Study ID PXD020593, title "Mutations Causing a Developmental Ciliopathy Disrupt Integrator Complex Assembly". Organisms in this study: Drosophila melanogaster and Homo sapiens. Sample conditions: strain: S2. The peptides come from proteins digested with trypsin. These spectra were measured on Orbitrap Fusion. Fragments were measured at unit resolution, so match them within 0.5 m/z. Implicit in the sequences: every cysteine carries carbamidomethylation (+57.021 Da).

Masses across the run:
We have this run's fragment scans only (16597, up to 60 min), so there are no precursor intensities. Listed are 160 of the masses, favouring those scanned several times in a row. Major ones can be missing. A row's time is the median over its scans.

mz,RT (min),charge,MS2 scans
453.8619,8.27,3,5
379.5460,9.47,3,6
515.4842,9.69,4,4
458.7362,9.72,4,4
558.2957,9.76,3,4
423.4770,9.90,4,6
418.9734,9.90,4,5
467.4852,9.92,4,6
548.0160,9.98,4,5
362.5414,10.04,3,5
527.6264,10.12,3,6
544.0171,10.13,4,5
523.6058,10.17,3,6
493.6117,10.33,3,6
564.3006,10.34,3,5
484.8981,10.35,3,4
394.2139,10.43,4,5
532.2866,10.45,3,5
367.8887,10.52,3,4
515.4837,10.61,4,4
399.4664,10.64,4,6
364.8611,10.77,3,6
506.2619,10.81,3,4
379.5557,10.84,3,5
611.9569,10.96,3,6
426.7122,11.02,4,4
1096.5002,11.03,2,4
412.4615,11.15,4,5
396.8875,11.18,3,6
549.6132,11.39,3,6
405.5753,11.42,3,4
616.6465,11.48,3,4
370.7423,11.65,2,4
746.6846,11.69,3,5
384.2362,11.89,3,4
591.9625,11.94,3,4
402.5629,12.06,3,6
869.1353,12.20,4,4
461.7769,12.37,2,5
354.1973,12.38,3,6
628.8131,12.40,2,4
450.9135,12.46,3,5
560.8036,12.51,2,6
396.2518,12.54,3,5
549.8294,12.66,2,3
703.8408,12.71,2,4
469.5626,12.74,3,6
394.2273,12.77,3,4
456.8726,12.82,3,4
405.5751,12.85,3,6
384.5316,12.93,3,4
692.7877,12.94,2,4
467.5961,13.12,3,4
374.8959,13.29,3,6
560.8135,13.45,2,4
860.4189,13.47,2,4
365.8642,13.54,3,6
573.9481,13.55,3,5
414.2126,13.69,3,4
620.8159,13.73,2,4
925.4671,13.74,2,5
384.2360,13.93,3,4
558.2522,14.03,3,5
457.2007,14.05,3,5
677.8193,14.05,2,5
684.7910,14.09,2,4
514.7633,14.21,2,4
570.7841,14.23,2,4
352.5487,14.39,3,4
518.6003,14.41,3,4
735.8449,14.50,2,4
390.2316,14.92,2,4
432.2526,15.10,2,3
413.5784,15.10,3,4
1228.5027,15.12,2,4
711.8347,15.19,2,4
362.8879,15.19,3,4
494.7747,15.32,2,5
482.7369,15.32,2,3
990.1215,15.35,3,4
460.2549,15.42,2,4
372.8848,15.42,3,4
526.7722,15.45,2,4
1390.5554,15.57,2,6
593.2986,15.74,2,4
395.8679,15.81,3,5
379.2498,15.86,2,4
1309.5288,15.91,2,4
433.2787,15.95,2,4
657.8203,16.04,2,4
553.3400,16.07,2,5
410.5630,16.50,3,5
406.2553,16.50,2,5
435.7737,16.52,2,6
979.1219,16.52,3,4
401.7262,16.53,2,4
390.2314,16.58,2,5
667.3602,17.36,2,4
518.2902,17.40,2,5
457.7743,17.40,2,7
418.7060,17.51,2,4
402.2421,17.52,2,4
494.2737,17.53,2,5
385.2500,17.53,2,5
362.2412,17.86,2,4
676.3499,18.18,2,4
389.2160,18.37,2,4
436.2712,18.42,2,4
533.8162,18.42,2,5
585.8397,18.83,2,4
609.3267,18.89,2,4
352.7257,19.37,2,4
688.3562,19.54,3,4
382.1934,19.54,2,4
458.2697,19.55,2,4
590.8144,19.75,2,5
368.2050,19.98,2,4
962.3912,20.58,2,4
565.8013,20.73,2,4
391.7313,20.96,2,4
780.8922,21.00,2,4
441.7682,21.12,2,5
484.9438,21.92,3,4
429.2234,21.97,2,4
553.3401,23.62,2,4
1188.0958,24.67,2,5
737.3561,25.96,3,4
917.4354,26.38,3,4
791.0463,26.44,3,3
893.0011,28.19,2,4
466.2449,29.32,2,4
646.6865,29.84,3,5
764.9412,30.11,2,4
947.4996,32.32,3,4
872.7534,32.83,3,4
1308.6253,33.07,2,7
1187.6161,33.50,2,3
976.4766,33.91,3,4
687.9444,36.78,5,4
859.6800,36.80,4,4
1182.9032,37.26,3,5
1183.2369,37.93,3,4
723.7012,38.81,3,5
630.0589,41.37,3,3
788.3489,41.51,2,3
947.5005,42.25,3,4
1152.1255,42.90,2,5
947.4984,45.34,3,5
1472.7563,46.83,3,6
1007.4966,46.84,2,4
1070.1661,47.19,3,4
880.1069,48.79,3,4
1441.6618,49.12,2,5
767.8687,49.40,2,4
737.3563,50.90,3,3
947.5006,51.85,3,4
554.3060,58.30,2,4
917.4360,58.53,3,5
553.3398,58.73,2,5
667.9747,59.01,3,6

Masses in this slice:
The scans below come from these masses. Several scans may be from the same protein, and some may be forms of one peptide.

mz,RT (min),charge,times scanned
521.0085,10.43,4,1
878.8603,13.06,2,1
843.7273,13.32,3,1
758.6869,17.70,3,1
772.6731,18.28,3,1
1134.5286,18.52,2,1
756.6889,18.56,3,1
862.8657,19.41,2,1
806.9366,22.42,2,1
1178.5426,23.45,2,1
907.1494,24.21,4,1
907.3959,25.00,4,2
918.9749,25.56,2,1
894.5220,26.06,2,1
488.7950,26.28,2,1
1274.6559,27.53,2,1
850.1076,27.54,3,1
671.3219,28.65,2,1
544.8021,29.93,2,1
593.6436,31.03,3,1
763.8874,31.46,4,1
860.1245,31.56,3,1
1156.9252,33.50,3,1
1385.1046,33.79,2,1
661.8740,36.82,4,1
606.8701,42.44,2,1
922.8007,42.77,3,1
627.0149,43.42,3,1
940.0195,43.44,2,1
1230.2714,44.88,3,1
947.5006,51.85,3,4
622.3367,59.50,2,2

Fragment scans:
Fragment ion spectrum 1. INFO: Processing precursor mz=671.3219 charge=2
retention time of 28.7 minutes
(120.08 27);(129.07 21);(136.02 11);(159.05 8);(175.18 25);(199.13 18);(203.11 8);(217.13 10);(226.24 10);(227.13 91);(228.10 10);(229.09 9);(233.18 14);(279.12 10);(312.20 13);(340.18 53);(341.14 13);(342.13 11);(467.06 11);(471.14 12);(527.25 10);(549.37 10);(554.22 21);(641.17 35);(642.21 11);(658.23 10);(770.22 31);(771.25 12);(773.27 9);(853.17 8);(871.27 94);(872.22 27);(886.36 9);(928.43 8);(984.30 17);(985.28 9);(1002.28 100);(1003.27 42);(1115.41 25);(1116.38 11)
Suggested sequence: (ac)-AIIMTESSYER 0.99
Protein: Kinetochore protein Spc25 (Spc25, Q9V3V7)
Fragment matches:
m/z 136.02: Y immonium
m/z 175.18: y1
m/z 199.13: a2
m/z 227.13: b2
m/z 312.20: a3 or y5-H2O^2+
m/z 340.18: b3
m/z 467.06: y3
m/z 471.14: b4
m/z 554.22: y4 or b5-H2O
m/z 641.17: y5
m/z 642.21: y5 13C
m/z 770.22: y6
m/z 771.25: y6 13C
m/z 853.17: y7-H2O
m/z 871.27: y7
m/z 872.22: y7 13C
m/z 984.30: y8-H2O
m/z 1002.28: y8
m/z 1003.27: y8 13C
m/z 1115.41: y9
m/z 1116.38: y9 13C

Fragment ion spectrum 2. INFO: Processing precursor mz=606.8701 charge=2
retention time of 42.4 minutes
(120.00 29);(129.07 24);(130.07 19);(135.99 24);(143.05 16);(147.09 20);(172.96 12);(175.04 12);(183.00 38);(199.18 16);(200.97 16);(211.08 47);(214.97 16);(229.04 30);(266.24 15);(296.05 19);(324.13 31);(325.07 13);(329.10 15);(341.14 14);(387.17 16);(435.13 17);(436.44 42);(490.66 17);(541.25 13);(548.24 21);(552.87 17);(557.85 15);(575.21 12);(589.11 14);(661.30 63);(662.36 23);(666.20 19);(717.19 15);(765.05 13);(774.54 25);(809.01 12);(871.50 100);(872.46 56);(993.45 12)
Suggested sequence: not identified

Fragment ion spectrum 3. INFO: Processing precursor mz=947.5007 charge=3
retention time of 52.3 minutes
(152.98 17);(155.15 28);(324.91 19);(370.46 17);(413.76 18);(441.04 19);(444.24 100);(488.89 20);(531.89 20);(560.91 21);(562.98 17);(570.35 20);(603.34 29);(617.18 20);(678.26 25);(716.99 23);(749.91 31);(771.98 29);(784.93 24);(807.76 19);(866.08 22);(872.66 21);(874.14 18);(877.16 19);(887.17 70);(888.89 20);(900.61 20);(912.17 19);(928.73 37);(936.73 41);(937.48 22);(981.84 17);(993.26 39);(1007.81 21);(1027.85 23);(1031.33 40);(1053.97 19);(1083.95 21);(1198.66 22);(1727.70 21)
Suggested sequence: no reliable match

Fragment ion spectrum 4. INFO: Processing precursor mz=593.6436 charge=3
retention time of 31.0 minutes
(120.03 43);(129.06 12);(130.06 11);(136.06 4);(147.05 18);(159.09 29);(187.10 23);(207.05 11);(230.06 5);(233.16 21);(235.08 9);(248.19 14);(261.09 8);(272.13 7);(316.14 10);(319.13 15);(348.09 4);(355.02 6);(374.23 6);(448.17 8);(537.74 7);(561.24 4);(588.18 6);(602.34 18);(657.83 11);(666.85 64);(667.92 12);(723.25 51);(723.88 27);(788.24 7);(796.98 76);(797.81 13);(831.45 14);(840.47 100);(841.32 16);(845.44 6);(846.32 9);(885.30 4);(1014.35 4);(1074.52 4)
Suggested sequence: VSFIEELDRELEATK 0.99
Protein: Kinetochore protein Spc25 (Spc25, Q9V3V7)
Fragment matches:
m/z 120.03: F immonium
m/z 129.06: y1-H2O
m/z 147.05: y1
m/z 159.09: a2
m/z 187.10: b2
m/z 230.06: y2-H2O
m/z 248.19: y2
m/z 316.14: b3-H2O
m/z 319.13: y3
m/z 448.17: y4
m/z 537.74: y9^2+
m/z 561.24: y5
m/z 602.34: y10^2+
m/z 666.85: y11^2+
m/z 723.25: y12^2+
m/z 796.98: y13^2+
m/z 831.45: y14-H2O^2+
m/z 840.47: y14^2+
m/z 846.32: y7
m/z 1074.52: y9

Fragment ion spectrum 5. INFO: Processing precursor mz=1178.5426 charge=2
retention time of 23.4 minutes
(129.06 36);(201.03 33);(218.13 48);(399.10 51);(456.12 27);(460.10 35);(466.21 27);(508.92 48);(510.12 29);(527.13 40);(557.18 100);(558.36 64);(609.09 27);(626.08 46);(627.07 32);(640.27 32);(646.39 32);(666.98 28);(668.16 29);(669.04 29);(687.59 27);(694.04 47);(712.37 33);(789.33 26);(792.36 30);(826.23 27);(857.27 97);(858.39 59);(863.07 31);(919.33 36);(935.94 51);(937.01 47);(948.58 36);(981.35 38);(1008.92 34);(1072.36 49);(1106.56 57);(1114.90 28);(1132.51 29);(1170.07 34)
Suggested sequence: EAYYMQLEQQGGGSEQPELAK 0.90
Protein: Vacuolar protein sorting-associated protein 72 homolog (YL-1, Q9VKM6)
Fragment matches:
m/z 129.06: y1-H2O
m/z 201.03: b2
m/z 218.13: y2
m/z 460.10: y4
m/z 527.13: b4
m/z 557.18: y5
m/z 640.27: b5-H2O
m/z 668.16: y6-NH3
m/z 1072.36: y11

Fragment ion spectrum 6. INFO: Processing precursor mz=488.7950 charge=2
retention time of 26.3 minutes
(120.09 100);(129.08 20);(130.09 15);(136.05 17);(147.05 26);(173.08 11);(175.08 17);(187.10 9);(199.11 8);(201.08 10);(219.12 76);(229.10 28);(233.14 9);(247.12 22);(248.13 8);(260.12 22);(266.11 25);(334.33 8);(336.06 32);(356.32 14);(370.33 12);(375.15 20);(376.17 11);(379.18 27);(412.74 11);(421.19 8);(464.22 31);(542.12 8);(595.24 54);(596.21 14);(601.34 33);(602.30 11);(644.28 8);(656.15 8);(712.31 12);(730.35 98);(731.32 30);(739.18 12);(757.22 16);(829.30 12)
Suggested sequence: FVELLLSR 0.98
Protein: Ankyrin repeat and KH domain-containing protein mask (mask, Q9VCA8)
Fragment matches:
m/z 175.08: y1
m/z 219.12: a2
m/z 229.10: b2-H2O
m/z 247.12: b2
m/z 375.15: y3
m/z 376.17: b3
m/z 601.34: y5
m/z 730.35: y6
m/z 731.32: y6 13C

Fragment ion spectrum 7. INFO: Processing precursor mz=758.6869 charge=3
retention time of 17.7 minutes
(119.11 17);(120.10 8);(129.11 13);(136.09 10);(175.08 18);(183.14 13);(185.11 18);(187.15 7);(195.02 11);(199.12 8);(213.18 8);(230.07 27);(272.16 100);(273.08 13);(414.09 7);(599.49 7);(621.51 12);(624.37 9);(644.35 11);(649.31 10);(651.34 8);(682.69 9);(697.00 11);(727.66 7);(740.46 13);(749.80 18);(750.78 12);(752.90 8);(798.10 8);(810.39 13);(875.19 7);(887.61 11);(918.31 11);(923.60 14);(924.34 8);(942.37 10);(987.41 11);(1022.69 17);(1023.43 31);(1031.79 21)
Suggested sequence: TQPLGEDGKTPQFACAGEDPR 0.90
Protein: Ankyrin repeat and KH domain-containing protein mask (mask, Q9VCA8)
Fragment matches:
m/z 175.08: y1
m/z 230.07: b2
m/z 272.16: y2
m/z 624.37: y11^2+
m/z 644.35: y6
m/z 682.69: y19^3+
m/z 752.90: precursor-H2O^3+
m/z 875.19: y8
m/z 918.31: y17^2+
m/z 1023.43: y19^2+

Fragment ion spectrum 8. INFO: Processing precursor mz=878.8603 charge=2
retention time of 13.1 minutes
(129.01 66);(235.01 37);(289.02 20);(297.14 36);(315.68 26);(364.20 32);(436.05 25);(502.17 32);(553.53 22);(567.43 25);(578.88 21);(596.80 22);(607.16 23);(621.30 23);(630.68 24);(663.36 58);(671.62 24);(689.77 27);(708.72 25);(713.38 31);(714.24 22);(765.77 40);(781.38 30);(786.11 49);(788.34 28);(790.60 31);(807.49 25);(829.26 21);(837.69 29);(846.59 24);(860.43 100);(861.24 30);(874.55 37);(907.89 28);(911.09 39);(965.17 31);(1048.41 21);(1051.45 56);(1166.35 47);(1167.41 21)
Suggested sequence: LNSM(ox)EDSDADNLM(ox)NR 0.99
Protein: Mesoderm-expressed 2, isoform B (Mes2, Q9VNP3)
Fragment matches:
m/z 289.02: y2
m/z 297.14: b3-H2O
m/z 436.05: y3
m/z 663.36: y5
m/z 765.77: y13^2+
m/z 1051.45: y9
m/z 1166.35: y10
m/z 1167.41: y10 13C

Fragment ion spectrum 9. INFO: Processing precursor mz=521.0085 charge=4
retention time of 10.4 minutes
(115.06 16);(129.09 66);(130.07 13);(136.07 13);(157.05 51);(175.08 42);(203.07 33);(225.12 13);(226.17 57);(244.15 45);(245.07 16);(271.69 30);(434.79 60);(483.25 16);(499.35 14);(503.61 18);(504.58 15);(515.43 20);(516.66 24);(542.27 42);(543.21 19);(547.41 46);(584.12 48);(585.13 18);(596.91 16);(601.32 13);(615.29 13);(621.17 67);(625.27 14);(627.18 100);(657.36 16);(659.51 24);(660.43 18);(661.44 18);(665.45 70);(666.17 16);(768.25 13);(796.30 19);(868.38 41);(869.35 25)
Suggested sequence: SDEGNEKEVPKPQEQAAPK 0.99
Protein: Ensconsin, isoform K (ens, M9PE93)
Fragment matches:
m/z 129.09: y1-H2O
m/z 175.08: a2
m/z 203.07: b2
m/z 226.17: y2-H2O
m/z 244.15: y2
m/z 434.79: y8^2+
m/z 516.66: precursor-H2O^4+
m/z 547.41: y10^2+
m/z 584.12: y16^3+
m/z 596.91: y11^2+
m/z 625.27: y6-H2O
m/z 627.18: y17^3+
m/z 661.44: y12^2+
m/z 665.45: y18^3+
m/z 868.38: y8
m/z 869.35: y8 13C

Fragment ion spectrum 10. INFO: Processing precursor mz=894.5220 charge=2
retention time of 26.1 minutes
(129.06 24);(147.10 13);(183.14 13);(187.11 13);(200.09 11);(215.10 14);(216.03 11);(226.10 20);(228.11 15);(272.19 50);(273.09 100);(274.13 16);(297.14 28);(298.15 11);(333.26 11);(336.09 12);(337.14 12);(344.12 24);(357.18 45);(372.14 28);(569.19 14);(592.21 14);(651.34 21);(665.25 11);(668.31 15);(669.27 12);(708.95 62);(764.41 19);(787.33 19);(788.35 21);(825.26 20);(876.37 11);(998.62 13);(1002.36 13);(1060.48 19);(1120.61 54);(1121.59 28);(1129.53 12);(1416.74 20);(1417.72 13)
Suggested sequence: SGQVPAGAPVVGVQAIPLK 0.90
Protein: Ankyrin repeat and KH domain-containing protein mask (mask, Q9VCA8)
Fragment matches:
m/z 129.06: y1-H2O
m/z 147.10: y1
m/z 273.09: b3
m/z 344.12: a4
m/z 357.18: y3
m/z 372.14: b4
m/z 569.19: a7
m/z 651.34: y6-H2O or b8-NH3
m/z 668.31: b8
m/z 708.95: y15^2+
m/z 1120.61: y11
m/z 1121.59: y11 13C
m/z 1416.74: y15
m/z 1417.72: y15 13C

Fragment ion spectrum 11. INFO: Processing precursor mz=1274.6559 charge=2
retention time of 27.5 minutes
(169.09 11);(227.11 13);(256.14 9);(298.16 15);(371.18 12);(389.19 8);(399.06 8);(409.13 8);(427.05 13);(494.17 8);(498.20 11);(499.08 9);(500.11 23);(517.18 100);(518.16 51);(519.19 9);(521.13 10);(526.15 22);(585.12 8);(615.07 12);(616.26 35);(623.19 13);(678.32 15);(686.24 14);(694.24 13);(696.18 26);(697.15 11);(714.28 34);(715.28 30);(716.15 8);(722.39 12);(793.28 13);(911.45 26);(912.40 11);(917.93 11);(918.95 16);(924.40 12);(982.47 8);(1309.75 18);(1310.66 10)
Suggested sequence: TTADEPVPEAEVPTEAPVVVPSVSK 0.90
Protein: Ensconsin, isoform K (ens, M9PE93)
Fragment matches:
m/z 256.14: b3-H2O
m/z 371.18: b4-H2O
m/z 389.19: b4
m/z 500.11: b5-H2O
m/z 517.18: y5
m/z 615.07: b6
m/z 616.26: y6
m/z 686.24: a7
m/z 696.18: b7-H2O
m/z 697.15: b7-H2O 13C
m/z 714.28: b7
m/z 793.28: b8-H2O
m/z 911.45: y9
m/z 912.40: y9 13C
m/z 917.93: y18^2+
m/z 982.47: y10
m/z 1309.75: y13
m/z 1310.66: y13 13C

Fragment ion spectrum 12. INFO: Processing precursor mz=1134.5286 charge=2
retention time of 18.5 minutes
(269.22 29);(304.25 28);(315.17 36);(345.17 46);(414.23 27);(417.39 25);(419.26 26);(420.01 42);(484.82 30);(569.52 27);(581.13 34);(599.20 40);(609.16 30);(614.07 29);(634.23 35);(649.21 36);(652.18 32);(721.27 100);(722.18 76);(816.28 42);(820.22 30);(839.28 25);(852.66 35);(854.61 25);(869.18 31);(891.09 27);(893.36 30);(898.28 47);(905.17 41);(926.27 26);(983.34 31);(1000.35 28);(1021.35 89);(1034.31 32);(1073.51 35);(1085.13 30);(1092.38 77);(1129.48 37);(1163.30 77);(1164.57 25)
Suggested sequence: FGGSQSAQAAEAAANSVSTNSQGK 0.90
Protein: Ankyrin repeat and KH domain-containing protein mask (mask, Q9VCA8)
Fragment matches:
m/z 419.26: y4
m/z 634.23: y6
m/z 721.27: y7
m/z 816.28: b9-H2O
m/z 820.22: y8
m/z 905.17: b10
m/z 1021.35: y10
m/z 1034.31: b11
m/z 1092.38: y11
m/z 1163.30: y12

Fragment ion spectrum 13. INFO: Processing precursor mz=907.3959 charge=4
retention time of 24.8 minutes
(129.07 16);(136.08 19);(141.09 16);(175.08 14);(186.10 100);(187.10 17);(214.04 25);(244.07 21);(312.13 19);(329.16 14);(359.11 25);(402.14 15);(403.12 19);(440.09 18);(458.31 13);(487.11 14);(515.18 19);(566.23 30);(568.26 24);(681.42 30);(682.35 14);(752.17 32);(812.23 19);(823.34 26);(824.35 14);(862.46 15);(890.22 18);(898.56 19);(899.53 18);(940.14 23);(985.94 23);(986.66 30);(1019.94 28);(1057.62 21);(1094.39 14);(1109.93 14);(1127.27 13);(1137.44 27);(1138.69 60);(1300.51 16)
Suggested sequence: NVDQDVLEEGN(deam)GHGDAVIDGDDYEEQMLQQHR 0.80 / none of these 0.20
Protein: Mesoderm-expressed 2, isoform B (Mes2, Q9VNP3), if the peptide is right
Fragment matches:
m/z 136.08: Y immonium
m/z 175.08: y1
m/z 186.10: a2
m/z 214.04: b2
m/z 312.13: y2
m/z 329.16: b3
m/z 440.09: y3
m/z 568.26: y4
m/z 681.42: y5
m/z 682.35: y5 13C
m/z 812.23: y6
m/z 862.46: y23^3+
m/z 1057.62: y28^3+
m/z 1109.93: y19^2+
m/z 1138.69: y30^3+

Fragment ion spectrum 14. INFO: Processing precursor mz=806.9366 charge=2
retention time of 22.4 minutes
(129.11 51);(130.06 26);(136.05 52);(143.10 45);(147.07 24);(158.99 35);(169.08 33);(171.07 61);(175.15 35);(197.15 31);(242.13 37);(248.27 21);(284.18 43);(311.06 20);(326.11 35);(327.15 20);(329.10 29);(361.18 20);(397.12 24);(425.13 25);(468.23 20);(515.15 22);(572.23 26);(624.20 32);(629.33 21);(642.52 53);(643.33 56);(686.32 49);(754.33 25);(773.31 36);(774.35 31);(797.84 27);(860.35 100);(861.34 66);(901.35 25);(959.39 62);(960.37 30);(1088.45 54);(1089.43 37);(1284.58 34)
Suggested sequence: AVASPVEVSSGGGGLGLR 0.99
Protein: Transcription factor HNF-4 homolog (Hnf4, P49866)
Fragment matches:
m/z 143.10: a2
m/z 171.07: b2
m/z 175.15: y1
m/z 242.13: b3
m/z 311.06: b4-H2O
m/z 329.10: b4
m/z 515.15: y5
m/z 572.23: y6
m/z 629.33: y7
m/z 643.33: y14^2+
m/z 686.32: y8
m/z 773.31: y9
m/z 797.84: precursor-H2O^2+
m/z 860.35: y10
m/z 861.34: y10 13C
m/z 959.39: y11
m/z 960.37: y11 13C
m/z 1088.45: y12
m/z 1089.43: y12 13C
m/z 1284.58: y14

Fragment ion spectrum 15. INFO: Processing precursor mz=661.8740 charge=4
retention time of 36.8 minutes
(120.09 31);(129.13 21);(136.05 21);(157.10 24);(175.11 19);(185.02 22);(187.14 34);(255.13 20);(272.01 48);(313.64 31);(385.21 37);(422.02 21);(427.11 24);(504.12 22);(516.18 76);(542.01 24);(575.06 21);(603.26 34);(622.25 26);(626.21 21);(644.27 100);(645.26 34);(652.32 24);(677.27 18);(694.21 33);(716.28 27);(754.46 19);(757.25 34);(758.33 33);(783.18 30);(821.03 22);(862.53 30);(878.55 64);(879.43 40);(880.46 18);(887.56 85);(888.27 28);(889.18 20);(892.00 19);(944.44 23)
Suggested sequence: QAHMLILALIKDPDVDILQMLPR picked at isotope +1 0.90
Protein: Ankyrin repeat and KH domain-containing protein mask (mask, Q9VCA8)
Fragment matches:
m/z 157.10: y1-H2O
m/z 175.11: y1
m/z 255.13: y2-NH3
m/z 272.01: y2
m/z 385.21: y3
m/z 516.18: y4
m/z 626.21: y5-H2O
m/z 644.27: y5
m/z 645.26: y5 13C
m/z 677.27: b6-NH3
m/z 694.21: b6
m/z 757.25: y6
m/z 821.03: b15-H2O^2+
m/z 878.55: b8 or b16-H2O^2+
m/z 887.56: b16^2+
m/z 944.44: b17^2+

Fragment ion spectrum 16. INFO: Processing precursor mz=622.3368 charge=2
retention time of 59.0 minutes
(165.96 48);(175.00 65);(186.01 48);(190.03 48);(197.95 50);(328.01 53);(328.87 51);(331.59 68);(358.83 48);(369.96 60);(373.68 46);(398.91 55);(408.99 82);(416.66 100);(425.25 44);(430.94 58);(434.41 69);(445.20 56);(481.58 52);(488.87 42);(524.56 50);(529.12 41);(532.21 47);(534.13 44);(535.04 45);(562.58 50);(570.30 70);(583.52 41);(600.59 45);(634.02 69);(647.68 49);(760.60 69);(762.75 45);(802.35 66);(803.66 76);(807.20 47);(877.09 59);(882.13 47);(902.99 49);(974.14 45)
Suggested sequence: no confident match

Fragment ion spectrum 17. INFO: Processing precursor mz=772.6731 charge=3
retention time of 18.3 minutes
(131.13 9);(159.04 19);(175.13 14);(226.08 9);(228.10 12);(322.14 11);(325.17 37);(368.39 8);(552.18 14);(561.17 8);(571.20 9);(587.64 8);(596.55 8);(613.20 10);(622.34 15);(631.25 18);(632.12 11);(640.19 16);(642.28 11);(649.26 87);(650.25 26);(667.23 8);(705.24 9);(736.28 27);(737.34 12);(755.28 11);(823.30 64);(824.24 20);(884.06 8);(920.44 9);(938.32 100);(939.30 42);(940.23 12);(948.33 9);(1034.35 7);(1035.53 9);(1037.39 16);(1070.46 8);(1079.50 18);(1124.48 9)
Suggested sequence: ASSSTDRQDEDSVDSSPMVFR 0.99
Protein: Ensconsin, isoform K (ens, M9PE93)
Fragment matches:
m/z 159.04: b2
m/z 175.13: y1
m/z 228.10: b3-H2O
m/z 322.14: y2
m/z 325.17: y5^2+
m/z 552.18: y4
m/z 587.64: b11-H2O^2+
m/z 596.55: b11^2+
m/z 631.25: y5-H2O or b12-H2O^2+
m/z 640.19: b12^2+
m/z 649.26: y5
m/z 650.25: y5 13C
m/z 705.24: b7
m/z 736.28: y6
m/z 737.34: y6 13C
m/z 823.30: y7
m/z 824.24: y7 13C
m/z 938.32: y8
m/z 939.30: y8 13C
m/z 948.33: b9 or b18^2+
m/z 1037.39: y9
m/z 1070.46: y19-H2O^2+
m/z 1079.50: y19^2+
m/z 1124.48: y10

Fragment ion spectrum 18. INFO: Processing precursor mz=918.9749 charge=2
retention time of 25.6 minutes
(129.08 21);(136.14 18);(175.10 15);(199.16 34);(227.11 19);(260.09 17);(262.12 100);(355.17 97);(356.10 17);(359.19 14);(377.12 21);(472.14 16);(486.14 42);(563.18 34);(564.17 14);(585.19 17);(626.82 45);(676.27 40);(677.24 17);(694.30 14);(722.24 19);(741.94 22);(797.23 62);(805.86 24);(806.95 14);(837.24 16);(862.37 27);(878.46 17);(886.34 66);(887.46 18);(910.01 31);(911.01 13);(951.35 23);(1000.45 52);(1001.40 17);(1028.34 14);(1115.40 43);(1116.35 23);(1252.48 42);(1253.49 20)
Suggested sequence: LIQMVHDNPILWDSR 0.99
Protein: Mesoderm-expressed 2, isoform B (Mes2, Q9VNP3)
Fragment matches:
m/z 175.10: y1
m/z 199.16: a2
m/z 227.11: b2
m/z 262.12: y2
m/z 355.17: b3
m/z 356.10: b3 13C
m/z 359.19: y3-H2O
m/z 377.12: y3
m/z 486.14: b4
m/z 563.18: y4
m/z 564.17: y4 13C
m/z 585.19: b5
m/z 626.82: y10^2+
m/z 676.27: y5
m/z 677.24: y5 13C
m/z 694.30: a6
m/z 722.24: b6
m/z 741.94: y12^2+
m/z 805.86: y13^2+
m/z 837.24: b7
m/z 862.37: y14^2+
m/z 886.34: y7
m/z 887.46: y7 13C
m/z 910.01: precursor-H2O^2+
m/z 951.35: b8
m/z 1000.45: y8
m/z 1001.40: y8 13C
m/z 1115.40: y9
m/z 1116.35: y9 13C
m/z 1252.48: y10
m/z 1253.49: y10 13C

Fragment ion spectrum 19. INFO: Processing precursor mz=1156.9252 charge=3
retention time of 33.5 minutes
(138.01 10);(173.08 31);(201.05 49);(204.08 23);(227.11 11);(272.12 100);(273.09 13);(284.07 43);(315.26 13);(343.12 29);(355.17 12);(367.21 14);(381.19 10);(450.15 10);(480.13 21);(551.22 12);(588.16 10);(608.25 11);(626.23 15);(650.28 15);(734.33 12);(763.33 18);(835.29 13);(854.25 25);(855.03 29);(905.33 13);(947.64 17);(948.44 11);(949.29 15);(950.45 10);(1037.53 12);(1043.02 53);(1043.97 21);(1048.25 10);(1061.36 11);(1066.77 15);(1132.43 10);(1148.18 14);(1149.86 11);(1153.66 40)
Suggested sequence: SLAAPGEPVGLIAAQSIGEPSTQMTLNTFHFAGR 0.90
Protein: DNA-directed RNA polymerase I subunit RPA1 (RpI1, P91875)
Fragment matches:
m/z 173.08: a2
m/z 201.05: b2
m/z 272.12: b3
m/z 343.12: b4
m/z 450.15: y4
m/z 608.25: b7-H2O
m/z 626.23: b7
m/z 734.33: y6
m/z 835.29: y7
m/z 947.64: y17^2+
m/z 949.29: y8
m/z 950.45: y8 13C
m/z 1043.02: y30^3+
m/z 1066.77: y31^3+
m/z 1153.66: b24^2+

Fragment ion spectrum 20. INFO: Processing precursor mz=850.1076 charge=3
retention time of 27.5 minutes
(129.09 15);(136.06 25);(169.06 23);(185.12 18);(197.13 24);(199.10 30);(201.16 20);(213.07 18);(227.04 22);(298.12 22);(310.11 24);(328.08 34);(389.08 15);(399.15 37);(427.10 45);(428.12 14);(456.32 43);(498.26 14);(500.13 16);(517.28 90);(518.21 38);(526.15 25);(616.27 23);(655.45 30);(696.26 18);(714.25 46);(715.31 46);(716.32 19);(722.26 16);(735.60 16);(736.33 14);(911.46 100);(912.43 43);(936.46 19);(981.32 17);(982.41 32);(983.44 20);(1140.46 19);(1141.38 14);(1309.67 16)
Same neutral mass as scan 11, in a different charge state and at about the same time. The peaks in common include that scan's b4, b7, y5, y6, y9, y10 and y13.
Suggested sequence: TTADEPVPEAEVPTEAPVVVPSVSK 0.90
Protein: Ensconsin, isoform K (ens, M9PE93)
Fragment matches:
m/z 129.09: y1-H2O
m/z 389.08: b4
m/z 456.32: y9^2+
m/z 500.13: b5-H2O
m/z 517.28: y5
m/z 616.27: y6
m/z 655.45: y13^2+
m/z 696.26: b7-H2O
m/z 714.25: b7
m/z 715.31: y7
m/z 716.32: y7 13C
m/z 911.46: y9
m/z 912.43: y9 13C
m/z 982.41: y10
m/z 983.44: y10 13C
m/z 1140.46: b11
m/z 1141.38: b11 13C
m/z 1309.67: y13

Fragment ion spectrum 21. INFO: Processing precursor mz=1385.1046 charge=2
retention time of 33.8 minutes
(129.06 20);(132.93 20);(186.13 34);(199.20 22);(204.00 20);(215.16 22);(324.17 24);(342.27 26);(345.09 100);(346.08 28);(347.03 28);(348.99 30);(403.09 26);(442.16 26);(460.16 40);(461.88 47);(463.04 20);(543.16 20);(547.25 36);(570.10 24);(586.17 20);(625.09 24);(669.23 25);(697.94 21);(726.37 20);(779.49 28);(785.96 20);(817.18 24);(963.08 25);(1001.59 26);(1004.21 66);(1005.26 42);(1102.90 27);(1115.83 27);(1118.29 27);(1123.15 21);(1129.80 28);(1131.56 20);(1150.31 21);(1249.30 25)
Suggested sequence: EVLECWDFNMQAELGDGDISDPTK 0.90
Protein: Mitotic spindle assembly checkpoint protein MAD2A (mad2, Q9VRQ2)
Fragment matches:
m/z 129.06: y1-H2O
m/z 324.17: b3-H2O
m/z 342.27: b3
m/z 345.09: y3
m/z 442.16: y4-H2O
m/z 460.16: y4
m/z 547.25: y5
m/z 817.18: b6
m/z 1004.21: y10
m/z 1005.26: y10 13C

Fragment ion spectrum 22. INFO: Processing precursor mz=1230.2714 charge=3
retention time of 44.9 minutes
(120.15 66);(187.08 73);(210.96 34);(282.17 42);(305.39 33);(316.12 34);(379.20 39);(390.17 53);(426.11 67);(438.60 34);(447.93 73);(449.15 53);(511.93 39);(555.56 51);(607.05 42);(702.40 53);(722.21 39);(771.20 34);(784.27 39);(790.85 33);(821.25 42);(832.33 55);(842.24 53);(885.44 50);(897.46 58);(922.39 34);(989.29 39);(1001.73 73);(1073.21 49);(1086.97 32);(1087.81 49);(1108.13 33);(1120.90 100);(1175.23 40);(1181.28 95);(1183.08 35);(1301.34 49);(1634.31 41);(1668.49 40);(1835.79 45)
Suggested sequence: no reliable match

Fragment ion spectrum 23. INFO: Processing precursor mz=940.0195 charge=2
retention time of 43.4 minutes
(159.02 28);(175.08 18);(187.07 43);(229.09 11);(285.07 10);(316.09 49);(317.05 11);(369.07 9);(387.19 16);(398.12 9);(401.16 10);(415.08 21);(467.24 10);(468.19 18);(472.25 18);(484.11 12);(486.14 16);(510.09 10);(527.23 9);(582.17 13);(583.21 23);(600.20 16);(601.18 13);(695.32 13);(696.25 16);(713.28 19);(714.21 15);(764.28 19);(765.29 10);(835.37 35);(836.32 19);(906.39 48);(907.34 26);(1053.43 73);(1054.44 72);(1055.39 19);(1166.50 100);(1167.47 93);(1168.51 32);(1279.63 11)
Suggested sequence: SVEVANIIFAAYEAIIR 0.99
Protein: AP complex subunit beta (AP-1-2beta, Q24253)
Fragment matches:
m/z 159.02: a2
m/z 175.08: y1
m/z 187.07: b2
m/z 316.09: b3
m/z 387.19: a4
m/z 398.12: b4-NH3
m/z 401.16: y3
m/z 415.08: b4
m/z 468.19: b5-H2O
m/z 472.25: y4
m/z 486.14: b5
m/z 527.23: y9^2+
m/z 582.17: b6-H2O
m/z 583.21: b6-NH3 or y5-H2O
m/z 600.20: b6
m/z 695.32: b7-H2O
m/z 696.25: b7-NH3
m/z 713.28: b7
m/z 764.28: y6
m/z 765.29: y6 13C
m/z 835.37: y7
m/z 836.32: y7 13C
m/z 906.39: y8
m/z 907.34: y8 13C
m/z 1053.43: y9
m/z 1166.50: y10
m/z 1167.47: y10 13C
m/z 1279.63: y11

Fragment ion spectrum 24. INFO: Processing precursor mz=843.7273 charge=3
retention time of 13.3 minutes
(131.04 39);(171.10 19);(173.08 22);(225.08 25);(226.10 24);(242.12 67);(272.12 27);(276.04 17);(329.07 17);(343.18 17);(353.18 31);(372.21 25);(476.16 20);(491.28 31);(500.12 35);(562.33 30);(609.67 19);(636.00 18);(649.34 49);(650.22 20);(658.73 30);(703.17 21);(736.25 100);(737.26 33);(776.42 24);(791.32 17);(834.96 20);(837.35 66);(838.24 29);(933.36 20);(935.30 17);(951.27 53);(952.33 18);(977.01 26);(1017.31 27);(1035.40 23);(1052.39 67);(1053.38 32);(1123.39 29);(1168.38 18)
Suggested sequence: LQSSESASNINSSTATNTSSANTTR 0.99
Protein: Ankyrin repeat and KH domain-containing protein mask (mask, Q9VCA8)
Fragment matches:
m/z 225.08: b2-NH3
m/z 242.12: b2
m/z 276.04: y2
m/z 329.07: b3
m/z 476.16: y9^2+
m/z 491.28: y4
m/z 562.33: y5 or y11^2+
m/z 609.67: b12^2+
m/z 649.34: y6
m/z 650.22: y6 13C
m/z 703.17: b7
m/z 736.25: y7
m/z 737.26: y7 13C
m/z 837.35: y8
m/z 838.24: y8 13C
m/z 933.36: y9-H2O
m/z 951.27: y9
m/z 952.33: y9 13C
m/z 1017.31: b10
m/z 1035.40: y10-NH3
m/z 1052.39: y10
m/z 1053.38: y10 13C
m/z 1123.39: y11

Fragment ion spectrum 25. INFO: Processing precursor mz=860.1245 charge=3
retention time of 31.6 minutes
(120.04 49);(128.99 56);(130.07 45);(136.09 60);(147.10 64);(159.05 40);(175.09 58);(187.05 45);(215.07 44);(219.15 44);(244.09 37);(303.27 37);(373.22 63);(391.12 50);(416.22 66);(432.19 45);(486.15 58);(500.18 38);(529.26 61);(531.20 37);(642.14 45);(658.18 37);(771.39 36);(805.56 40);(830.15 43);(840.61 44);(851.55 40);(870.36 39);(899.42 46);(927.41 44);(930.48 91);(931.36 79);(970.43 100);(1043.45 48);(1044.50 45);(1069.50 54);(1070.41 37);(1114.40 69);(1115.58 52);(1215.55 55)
Suggested sequence: TGGQRPPTQSELEQVAQELLLQR 0.99
Protein: Ankyrin repeat and KH domain-containing protein mask (mask, Q9VCA8)
Fragment matches:
m/z 159.05: b2
m/z 175.09: y1
m/z 303.27: y2
m/z 416.22: y3
m/z 500.18: b5
m/z 529.26: y4
m/z 771.39: y6
m/z 840.61: b16^2+
m/z 899.42: y7
m/z 970.43: y8
m/z 1069.50: y9
m/z 1070.41: y9 13C

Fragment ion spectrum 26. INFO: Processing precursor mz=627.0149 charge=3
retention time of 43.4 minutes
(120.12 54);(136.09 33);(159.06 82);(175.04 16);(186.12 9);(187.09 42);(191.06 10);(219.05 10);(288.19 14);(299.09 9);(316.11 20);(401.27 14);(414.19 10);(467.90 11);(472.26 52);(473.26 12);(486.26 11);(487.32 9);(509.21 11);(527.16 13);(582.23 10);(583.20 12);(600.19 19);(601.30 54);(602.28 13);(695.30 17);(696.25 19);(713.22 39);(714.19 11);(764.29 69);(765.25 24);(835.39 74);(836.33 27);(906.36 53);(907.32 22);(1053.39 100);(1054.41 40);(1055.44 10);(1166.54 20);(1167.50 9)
The same neutral mass as scan 23, in a different charge state and at about the same time. Shared peaks include that scan's y3, y4, y6, y7, y8, y9, y9^2+ and y10.
Suggested sequence: SVEVANIIFAAYEAIIR 0.99
Protein: AP complex subunit beta (AP-1-2beta, Q24253)
Fragment matches:
m/z 120.12: F immonium
m/z 136.09: Y immonium
m/z 159.06: a2
m/z 175.04: y1
m/z 187.09: b2
m/z 288.19: y2
m/z 316.11: b3
m/z 401.27: y3
m/z 414.19: b8^2+
m/z 472.26: y4
m/z 473.26: y4 13C
m/z 486.26: b5
m/z 527.16: y9^2+
m/z 582.23: b6-H2O
m/z 583.20: b6-NH3 or y5-H2O
m/z 600.19: b6
m/z 601.30: y5
m/z 602.28: y5 13C
m/z 695.30: b7-H2O or b13-H2O^2+
m/z 696.25: b7-NH3
m/z 713.22: b7
m/z 714.19: b7 13C
m/z 764.29: y6
m/z 765.25: y6 13C
m/z 835.39: y7
m/z 836.33: y7 13C
m/z 906.36: y8
m/z 907.32: y8 13C
m/z 1053.39: y9
m/z 1054.41: y9 13C
m/z 1166.54: y10
m/z 1167.50: y10 13C

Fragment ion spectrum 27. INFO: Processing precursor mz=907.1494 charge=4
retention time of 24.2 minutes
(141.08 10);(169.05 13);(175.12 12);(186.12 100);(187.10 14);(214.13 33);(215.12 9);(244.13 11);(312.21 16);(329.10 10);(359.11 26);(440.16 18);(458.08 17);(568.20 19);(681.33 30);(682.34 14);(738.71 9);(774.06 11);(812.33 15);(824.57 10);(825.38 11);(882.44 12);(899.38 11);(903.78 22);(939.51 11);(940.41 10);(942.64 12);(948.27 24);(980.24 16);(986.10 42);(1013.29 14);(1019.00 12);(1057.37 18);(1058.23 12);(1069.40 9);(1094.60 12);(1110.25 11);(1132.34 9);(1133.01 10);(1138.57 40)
Suggested sequence: NVDQDVLEEGNGHGDAVIDGDDYEEQMLQQHR 0.99
Protein: Mesoderm-expressed 2, isoform B (Mes2, Q9VNP3)
Fragment matches:
m/z 175.12: y1
m/z 186.12: a2
m/z 214.13: b2
m/z 312.21: y2
m/z 329.10: b3
m/z 440.16: y3
m/z 568.20: y4
m/z 681.33: y5
m/z 682.34: y5 13C
m/z 738.71: y11^2+
m/z 812.33: y6
m/z 882.44: y14^2+
m/z 940.41: y7
m/z 948.27: y25^3+
m/z 986.10: y26^3+
m/z 1019.00: y27^3+
m/z 1057.37: y28^3+
m/z 1069.40: y8
m/z 1110.25: y19^2+
m/z 1133.01: b22^2+
m/z 1138.57: y30^3+

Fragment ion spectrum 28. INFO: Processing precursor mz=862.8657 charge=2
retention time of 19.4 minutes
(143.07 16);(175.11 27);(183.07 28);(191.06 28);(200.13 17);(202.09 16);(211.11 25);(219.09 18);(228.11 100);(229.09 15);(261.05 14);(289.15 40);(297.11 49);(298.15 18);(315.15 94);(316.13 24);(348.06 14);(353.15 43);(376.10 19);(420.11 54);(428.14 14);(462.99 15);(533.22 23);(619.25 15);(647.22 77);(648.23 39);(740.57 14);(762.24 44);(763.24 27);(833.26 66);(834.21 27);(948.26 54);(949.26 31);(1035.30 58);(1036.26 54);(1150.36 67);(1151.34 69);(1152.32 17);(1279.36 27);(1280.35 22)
Suggested sequence: LNSMEDSDADNLMNR 0.99
Protein: Mesoderm-expressed 2, isoform B (Mes2, Q9VNP3)
Fragment matches:
m/z 175.11: y1
m/z 200.13: a2
m/z 211.11: b2-NH3
m/z 228.11: b2
m/z 289.15: y2
m/z 297.11: b3-H2O
m/z 315.15: b3
m/z 420.11: y3
m/z 428.14: b4-H2O
m/z 533.22: y4
m/z 647.22: y5
m/z 648.23: y5 13C
m/z 762.24: y6
m/z 763.24: y6 13C
m/z 833.26: y7
m/z 834.21: y7 13C
m/z 948.26: y8
m/z 949.26: y8 13C
m/z 1035.30: y9
m/z 1150.36: y10
m/z 1279.36: y11
m/z 1280.35: y11 13C

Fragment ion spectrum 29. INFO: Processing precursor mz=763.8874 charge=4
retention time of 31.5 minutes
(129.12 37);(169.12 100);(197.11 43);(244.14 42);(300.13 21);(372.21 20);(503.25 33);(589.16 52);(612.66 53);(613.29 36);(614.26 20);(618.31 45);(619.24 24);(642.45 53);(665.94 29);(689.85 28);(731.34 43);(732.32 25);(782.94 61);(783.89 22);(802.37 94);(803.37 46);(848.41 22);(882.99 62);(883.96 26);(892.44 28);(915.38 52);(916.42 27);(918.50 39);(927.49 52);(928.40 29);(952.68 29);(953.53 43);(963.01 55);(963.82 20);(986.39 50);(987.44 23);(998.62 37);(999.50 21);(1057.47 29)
Suggested sequence: PVSGCLPTATHSLQDMSAAAAAIALDMKPK 0.99
Protein: Mesoderm-expressed 2, isoform B (Mes2, Q9VNP3)
Fragment matches:
m/z 129.12: y1-H2O
m/z 169.12: a2
m/z 197.11: b2
m/z 244.14: y2
m/z 372.21: y3
m/z 503.25: y4
m/z 618.31: y5
m/z 619.24: y5 13C
m/z 731.34: y6
m/z 732.32: y6 13C
m/z 782.94: b15^2+
m/z 802.37: y7
m/z 803.37: y7 13C
m/z 848.41: b16^2+
m/z 915.38: y8
m/z 916.42: y8 13C
m/z 927.49: b18^2+
m/z 963.01: b19^2+
m/z 986.39: y9
m/z 987.44: y9 13C
m/z 998.62: b20^2+
m/z 1057.47: y10

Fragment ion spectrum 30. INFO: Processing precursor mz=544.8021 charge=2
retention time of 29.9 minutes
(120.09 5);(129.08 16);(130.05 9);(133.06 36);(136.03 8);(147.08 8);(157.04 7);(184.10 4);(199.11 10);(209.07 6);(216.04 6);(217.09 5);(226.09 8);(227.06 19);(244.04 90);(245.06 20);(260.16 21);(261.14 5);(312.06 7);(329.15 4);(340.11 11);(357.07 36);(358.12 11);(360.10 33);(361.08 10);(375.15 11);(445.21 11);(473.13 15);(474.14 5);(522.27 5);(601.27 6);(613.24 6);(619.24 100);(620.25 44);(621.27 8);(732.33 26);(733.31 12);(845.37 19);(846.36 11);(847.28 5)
Suggested sequence: DQLIPFDLK 0.99
Protein: Kinetochore protein Spc25 (Spc25, Q9V3V7)
Fragment matches:
m/z 120.09: F immonium
m/z 129.08: y1-H2O
m/z 147.08: y1
m/z 216.04: a2
m/z 226.09: b2-H2O
m/z 227.06: b2-NH3
m/z 244.04: b2
m/z 260.16: y2
m/z 329.15: a3
m/z 340.11: b3-NH3
m/z 357.07: b3
m/z 375.15: y3
m/z 522.27: y4
m/z 601.27: y5-H2O
m/z 619.24: y5
m/z 620.25: y5 13C
m/z 732.33: y6
m/z 733.31: y6 13C
m/z 845.37: y7
m/z 846.36: y7 13C

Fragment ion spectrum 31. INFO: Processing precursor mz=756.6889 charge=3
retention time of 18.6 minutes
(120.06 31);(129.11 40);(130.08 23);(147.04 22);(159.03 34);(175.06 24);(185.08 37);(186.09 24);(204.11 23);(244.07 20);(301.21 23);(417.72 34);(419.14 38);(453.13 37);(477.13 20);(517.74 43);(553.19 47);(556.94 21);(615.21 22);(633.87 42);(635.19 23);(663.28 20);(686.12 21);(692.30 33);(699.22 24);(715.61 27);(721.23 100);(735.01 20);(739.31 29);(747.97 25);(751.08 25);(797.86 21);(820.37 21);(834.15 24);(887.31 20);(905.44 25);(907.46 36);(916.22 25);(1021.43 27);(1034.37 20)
Same neutral mass as scan 12, in a different charge state and at about the same time. Recurring here: that scan's b10, b11, y4, y7, y8 and y10.
Suggested sequence: FGGSQSAQAAEAAANSVSTNSQGK 0.99
Protein: Ankyrin repeat and KH domain-containing protein mask (mask, Q9VCA8)
Fragment matches:
m/z 120.06: F immonium
m/z 129.11: y1-H2O
m/z 147.04: y1
m/z 175.06: b4^2+
m/z 204.11: y2
m/z 244.07: b3-H2O
m/z 417.72: b9^2+
m/z 419.14: y4
m/z 477.13: b5
m/z 517.74: b11^2+
m/z 553.19: b12^2+
m/z 615.21: b14-H2O^2+
m/z 635.19: b7
m/z 721.23: y7
m/z 820.37: y8
m/z 834.15: b9
m/z 887.31: b10-H2O or y19-H2O^2+
m/z 905.44: b10
m/z 907.46: y9
m/z 1021.43: y10
m/z 1034.37: b11

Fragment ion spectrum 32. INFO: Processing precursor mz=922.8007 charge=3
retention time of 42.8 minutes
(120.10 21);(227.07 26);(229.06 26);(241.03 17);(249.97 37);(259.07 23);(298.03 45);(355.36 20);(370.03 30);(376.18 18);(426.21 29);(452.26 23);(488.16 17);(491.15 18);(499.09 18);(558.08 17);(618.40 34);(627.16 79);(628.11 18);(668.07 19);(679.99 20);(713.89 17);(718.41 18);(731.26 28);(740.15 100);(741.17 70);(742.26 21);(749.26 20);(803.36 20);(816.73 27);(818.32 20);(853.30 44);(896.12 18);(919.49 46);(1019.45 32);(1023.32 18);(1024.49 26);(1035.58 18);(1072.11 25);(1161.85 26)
Suggested sequence: (pyro)-QEEEQILAVESVPEALVTSINVEEK 0.90
Protein: Ensconsin, isoform K (ens, M9PE93)
Fragment matches:
m/z 241.03: b2
m/z 249.97: b4^2+
m/z 259.07: y2-NH3
m/z 370.03: b3
m/z 499.09: b4
m/z 618.40: y5
m/z 627.16: b5
m/z 628.11: b5 13C
m/z 718.41: b13^2+
m/z 731.26: y6
m/z 740.15: b6
m/z 818.32: y7
m/z 853.30: b7
m/z 919.49: y8
m/z 1023.32: b9

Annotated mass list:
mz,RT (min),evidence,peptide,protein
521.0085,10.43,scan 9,SDEGNEKEVPKPQEQAAPK,ens
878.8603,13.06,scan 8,LNSM(ox)EDSDADNLM(ox)NR,Mes2
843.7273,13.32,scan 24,LQSSESASNINSSTATNTSSANTTR,mask
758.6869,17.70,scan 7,TQPLGEDGKTPQFACAGEDPR,mask
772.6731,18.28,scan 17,ASSSTDRQDEDSVDSSPMVFR,ens
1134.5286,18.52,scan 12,FGGSQSAQAAEAAANSVSTNSQGK,mask
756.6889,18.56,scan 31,FGGSQSAQAAEAAANSVSTNSQGK,mask
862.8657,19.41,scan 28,LNSMEDSDADNLMNR,Mes2
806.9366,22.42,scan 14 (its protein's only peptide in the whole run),AVASPVEVSSGGGGLGLR,Hnf4 (rests on one peptide)
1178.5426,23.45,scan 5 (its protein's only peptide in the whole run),EAYYMQLEQQGGGSEQPELAK,YL-1 (rests on one peptide)
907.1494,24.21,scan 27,NVDQDVLEEGNGHGDAVIDGDDYEEQMLQQHR,Mes2
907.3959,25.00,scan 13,NVDQDVLEEGN(deam)GHGDAVIDGDDYEEQMLQQHR (uncertain),"Mes2, if the peptide is right"
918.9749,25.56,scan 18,LIQMVHDNPILWDSR,Mes2
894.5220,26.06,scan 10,SGQVPAGAPVVGVQAIPLK,mask
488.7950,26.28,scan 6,FVELLLSR,mask
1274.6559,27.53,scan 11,TTADEPVPEAEVPTEAPVVVPSVSK,ens
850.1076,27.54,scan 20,TTADEPVPEAEVPTEAPVVVPSVSK,ens
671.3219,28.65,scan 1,(ac)-AIIMTESSYER,Spc25
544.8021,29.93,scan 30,DQLIPFDLK,Spc25
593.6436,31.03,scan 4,VSFIEELDRELEATK,Spc25
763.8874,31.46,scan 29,PVSGCLPTATHSLQDMSAAAAAIALDMKPK,Mes2
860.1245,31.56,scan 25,TGGQRPPTQSELEQVAQELLLQR,mask
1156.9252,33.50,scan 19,SLAAPGEPVGLIAAQSIGEPSTQMTLNTFHFAGR,RpI1
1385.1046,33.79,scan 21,EVLECWDFNMQAELGDGDISDPTK,mad2
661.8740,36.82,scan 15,QAHMLILALIKDPDVDILQMLPR picked at isotope +1,mask
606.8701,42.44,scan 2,unknown,-
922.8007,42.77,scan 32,(pyro)-QEEEQILAVESVPEALVTSINVEEK,ens
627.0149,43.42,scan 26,SVEVANIIFAAYEAIIR,AP-1-2beta
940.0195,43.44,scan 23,SVEVANIIFAAYEAIIR,AP-1-2beta
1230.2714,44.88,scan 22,unknown,-
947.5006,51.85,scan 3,unknown,-
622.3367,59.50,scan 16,unknown,-

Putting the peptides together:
- Scans 1, 4 and 30: 3 peptides of Kinetochore protein Spc25 (Spc25, Q9V3V7). These scans cover residues 2-12, 74-88 and 148-156 of its 222 residues.
- Scans 6, 7, 10, 12, 15, 24, 25 and 31: 7 peptides of Ankyrin repeat and KH domain-containing protein mask (mask, Q9VCA8). These scans cover residues 1313-1333, 2119-2160, 2565-2572, 2790-2813, 2919-2943 and 3095-3117 of its 4001 residues.
- Scans 8, 18, 27, 28 and 29: 4 peptides of Mesoderm-expressed 2, isoform B (Mes2, Q9VNP3). These scans cover residues 3-32, 63-77, 339-370 and 407-421 of its 437 residues. Scan 13 may belong here too.
- Scans 9, 11, 17, 20 and 32: 4 peptides of Ensconsin, isoform K (ens, M9PE93). These scans cover residues 194-214, 565-589 and 606-649 of its 1015 residues.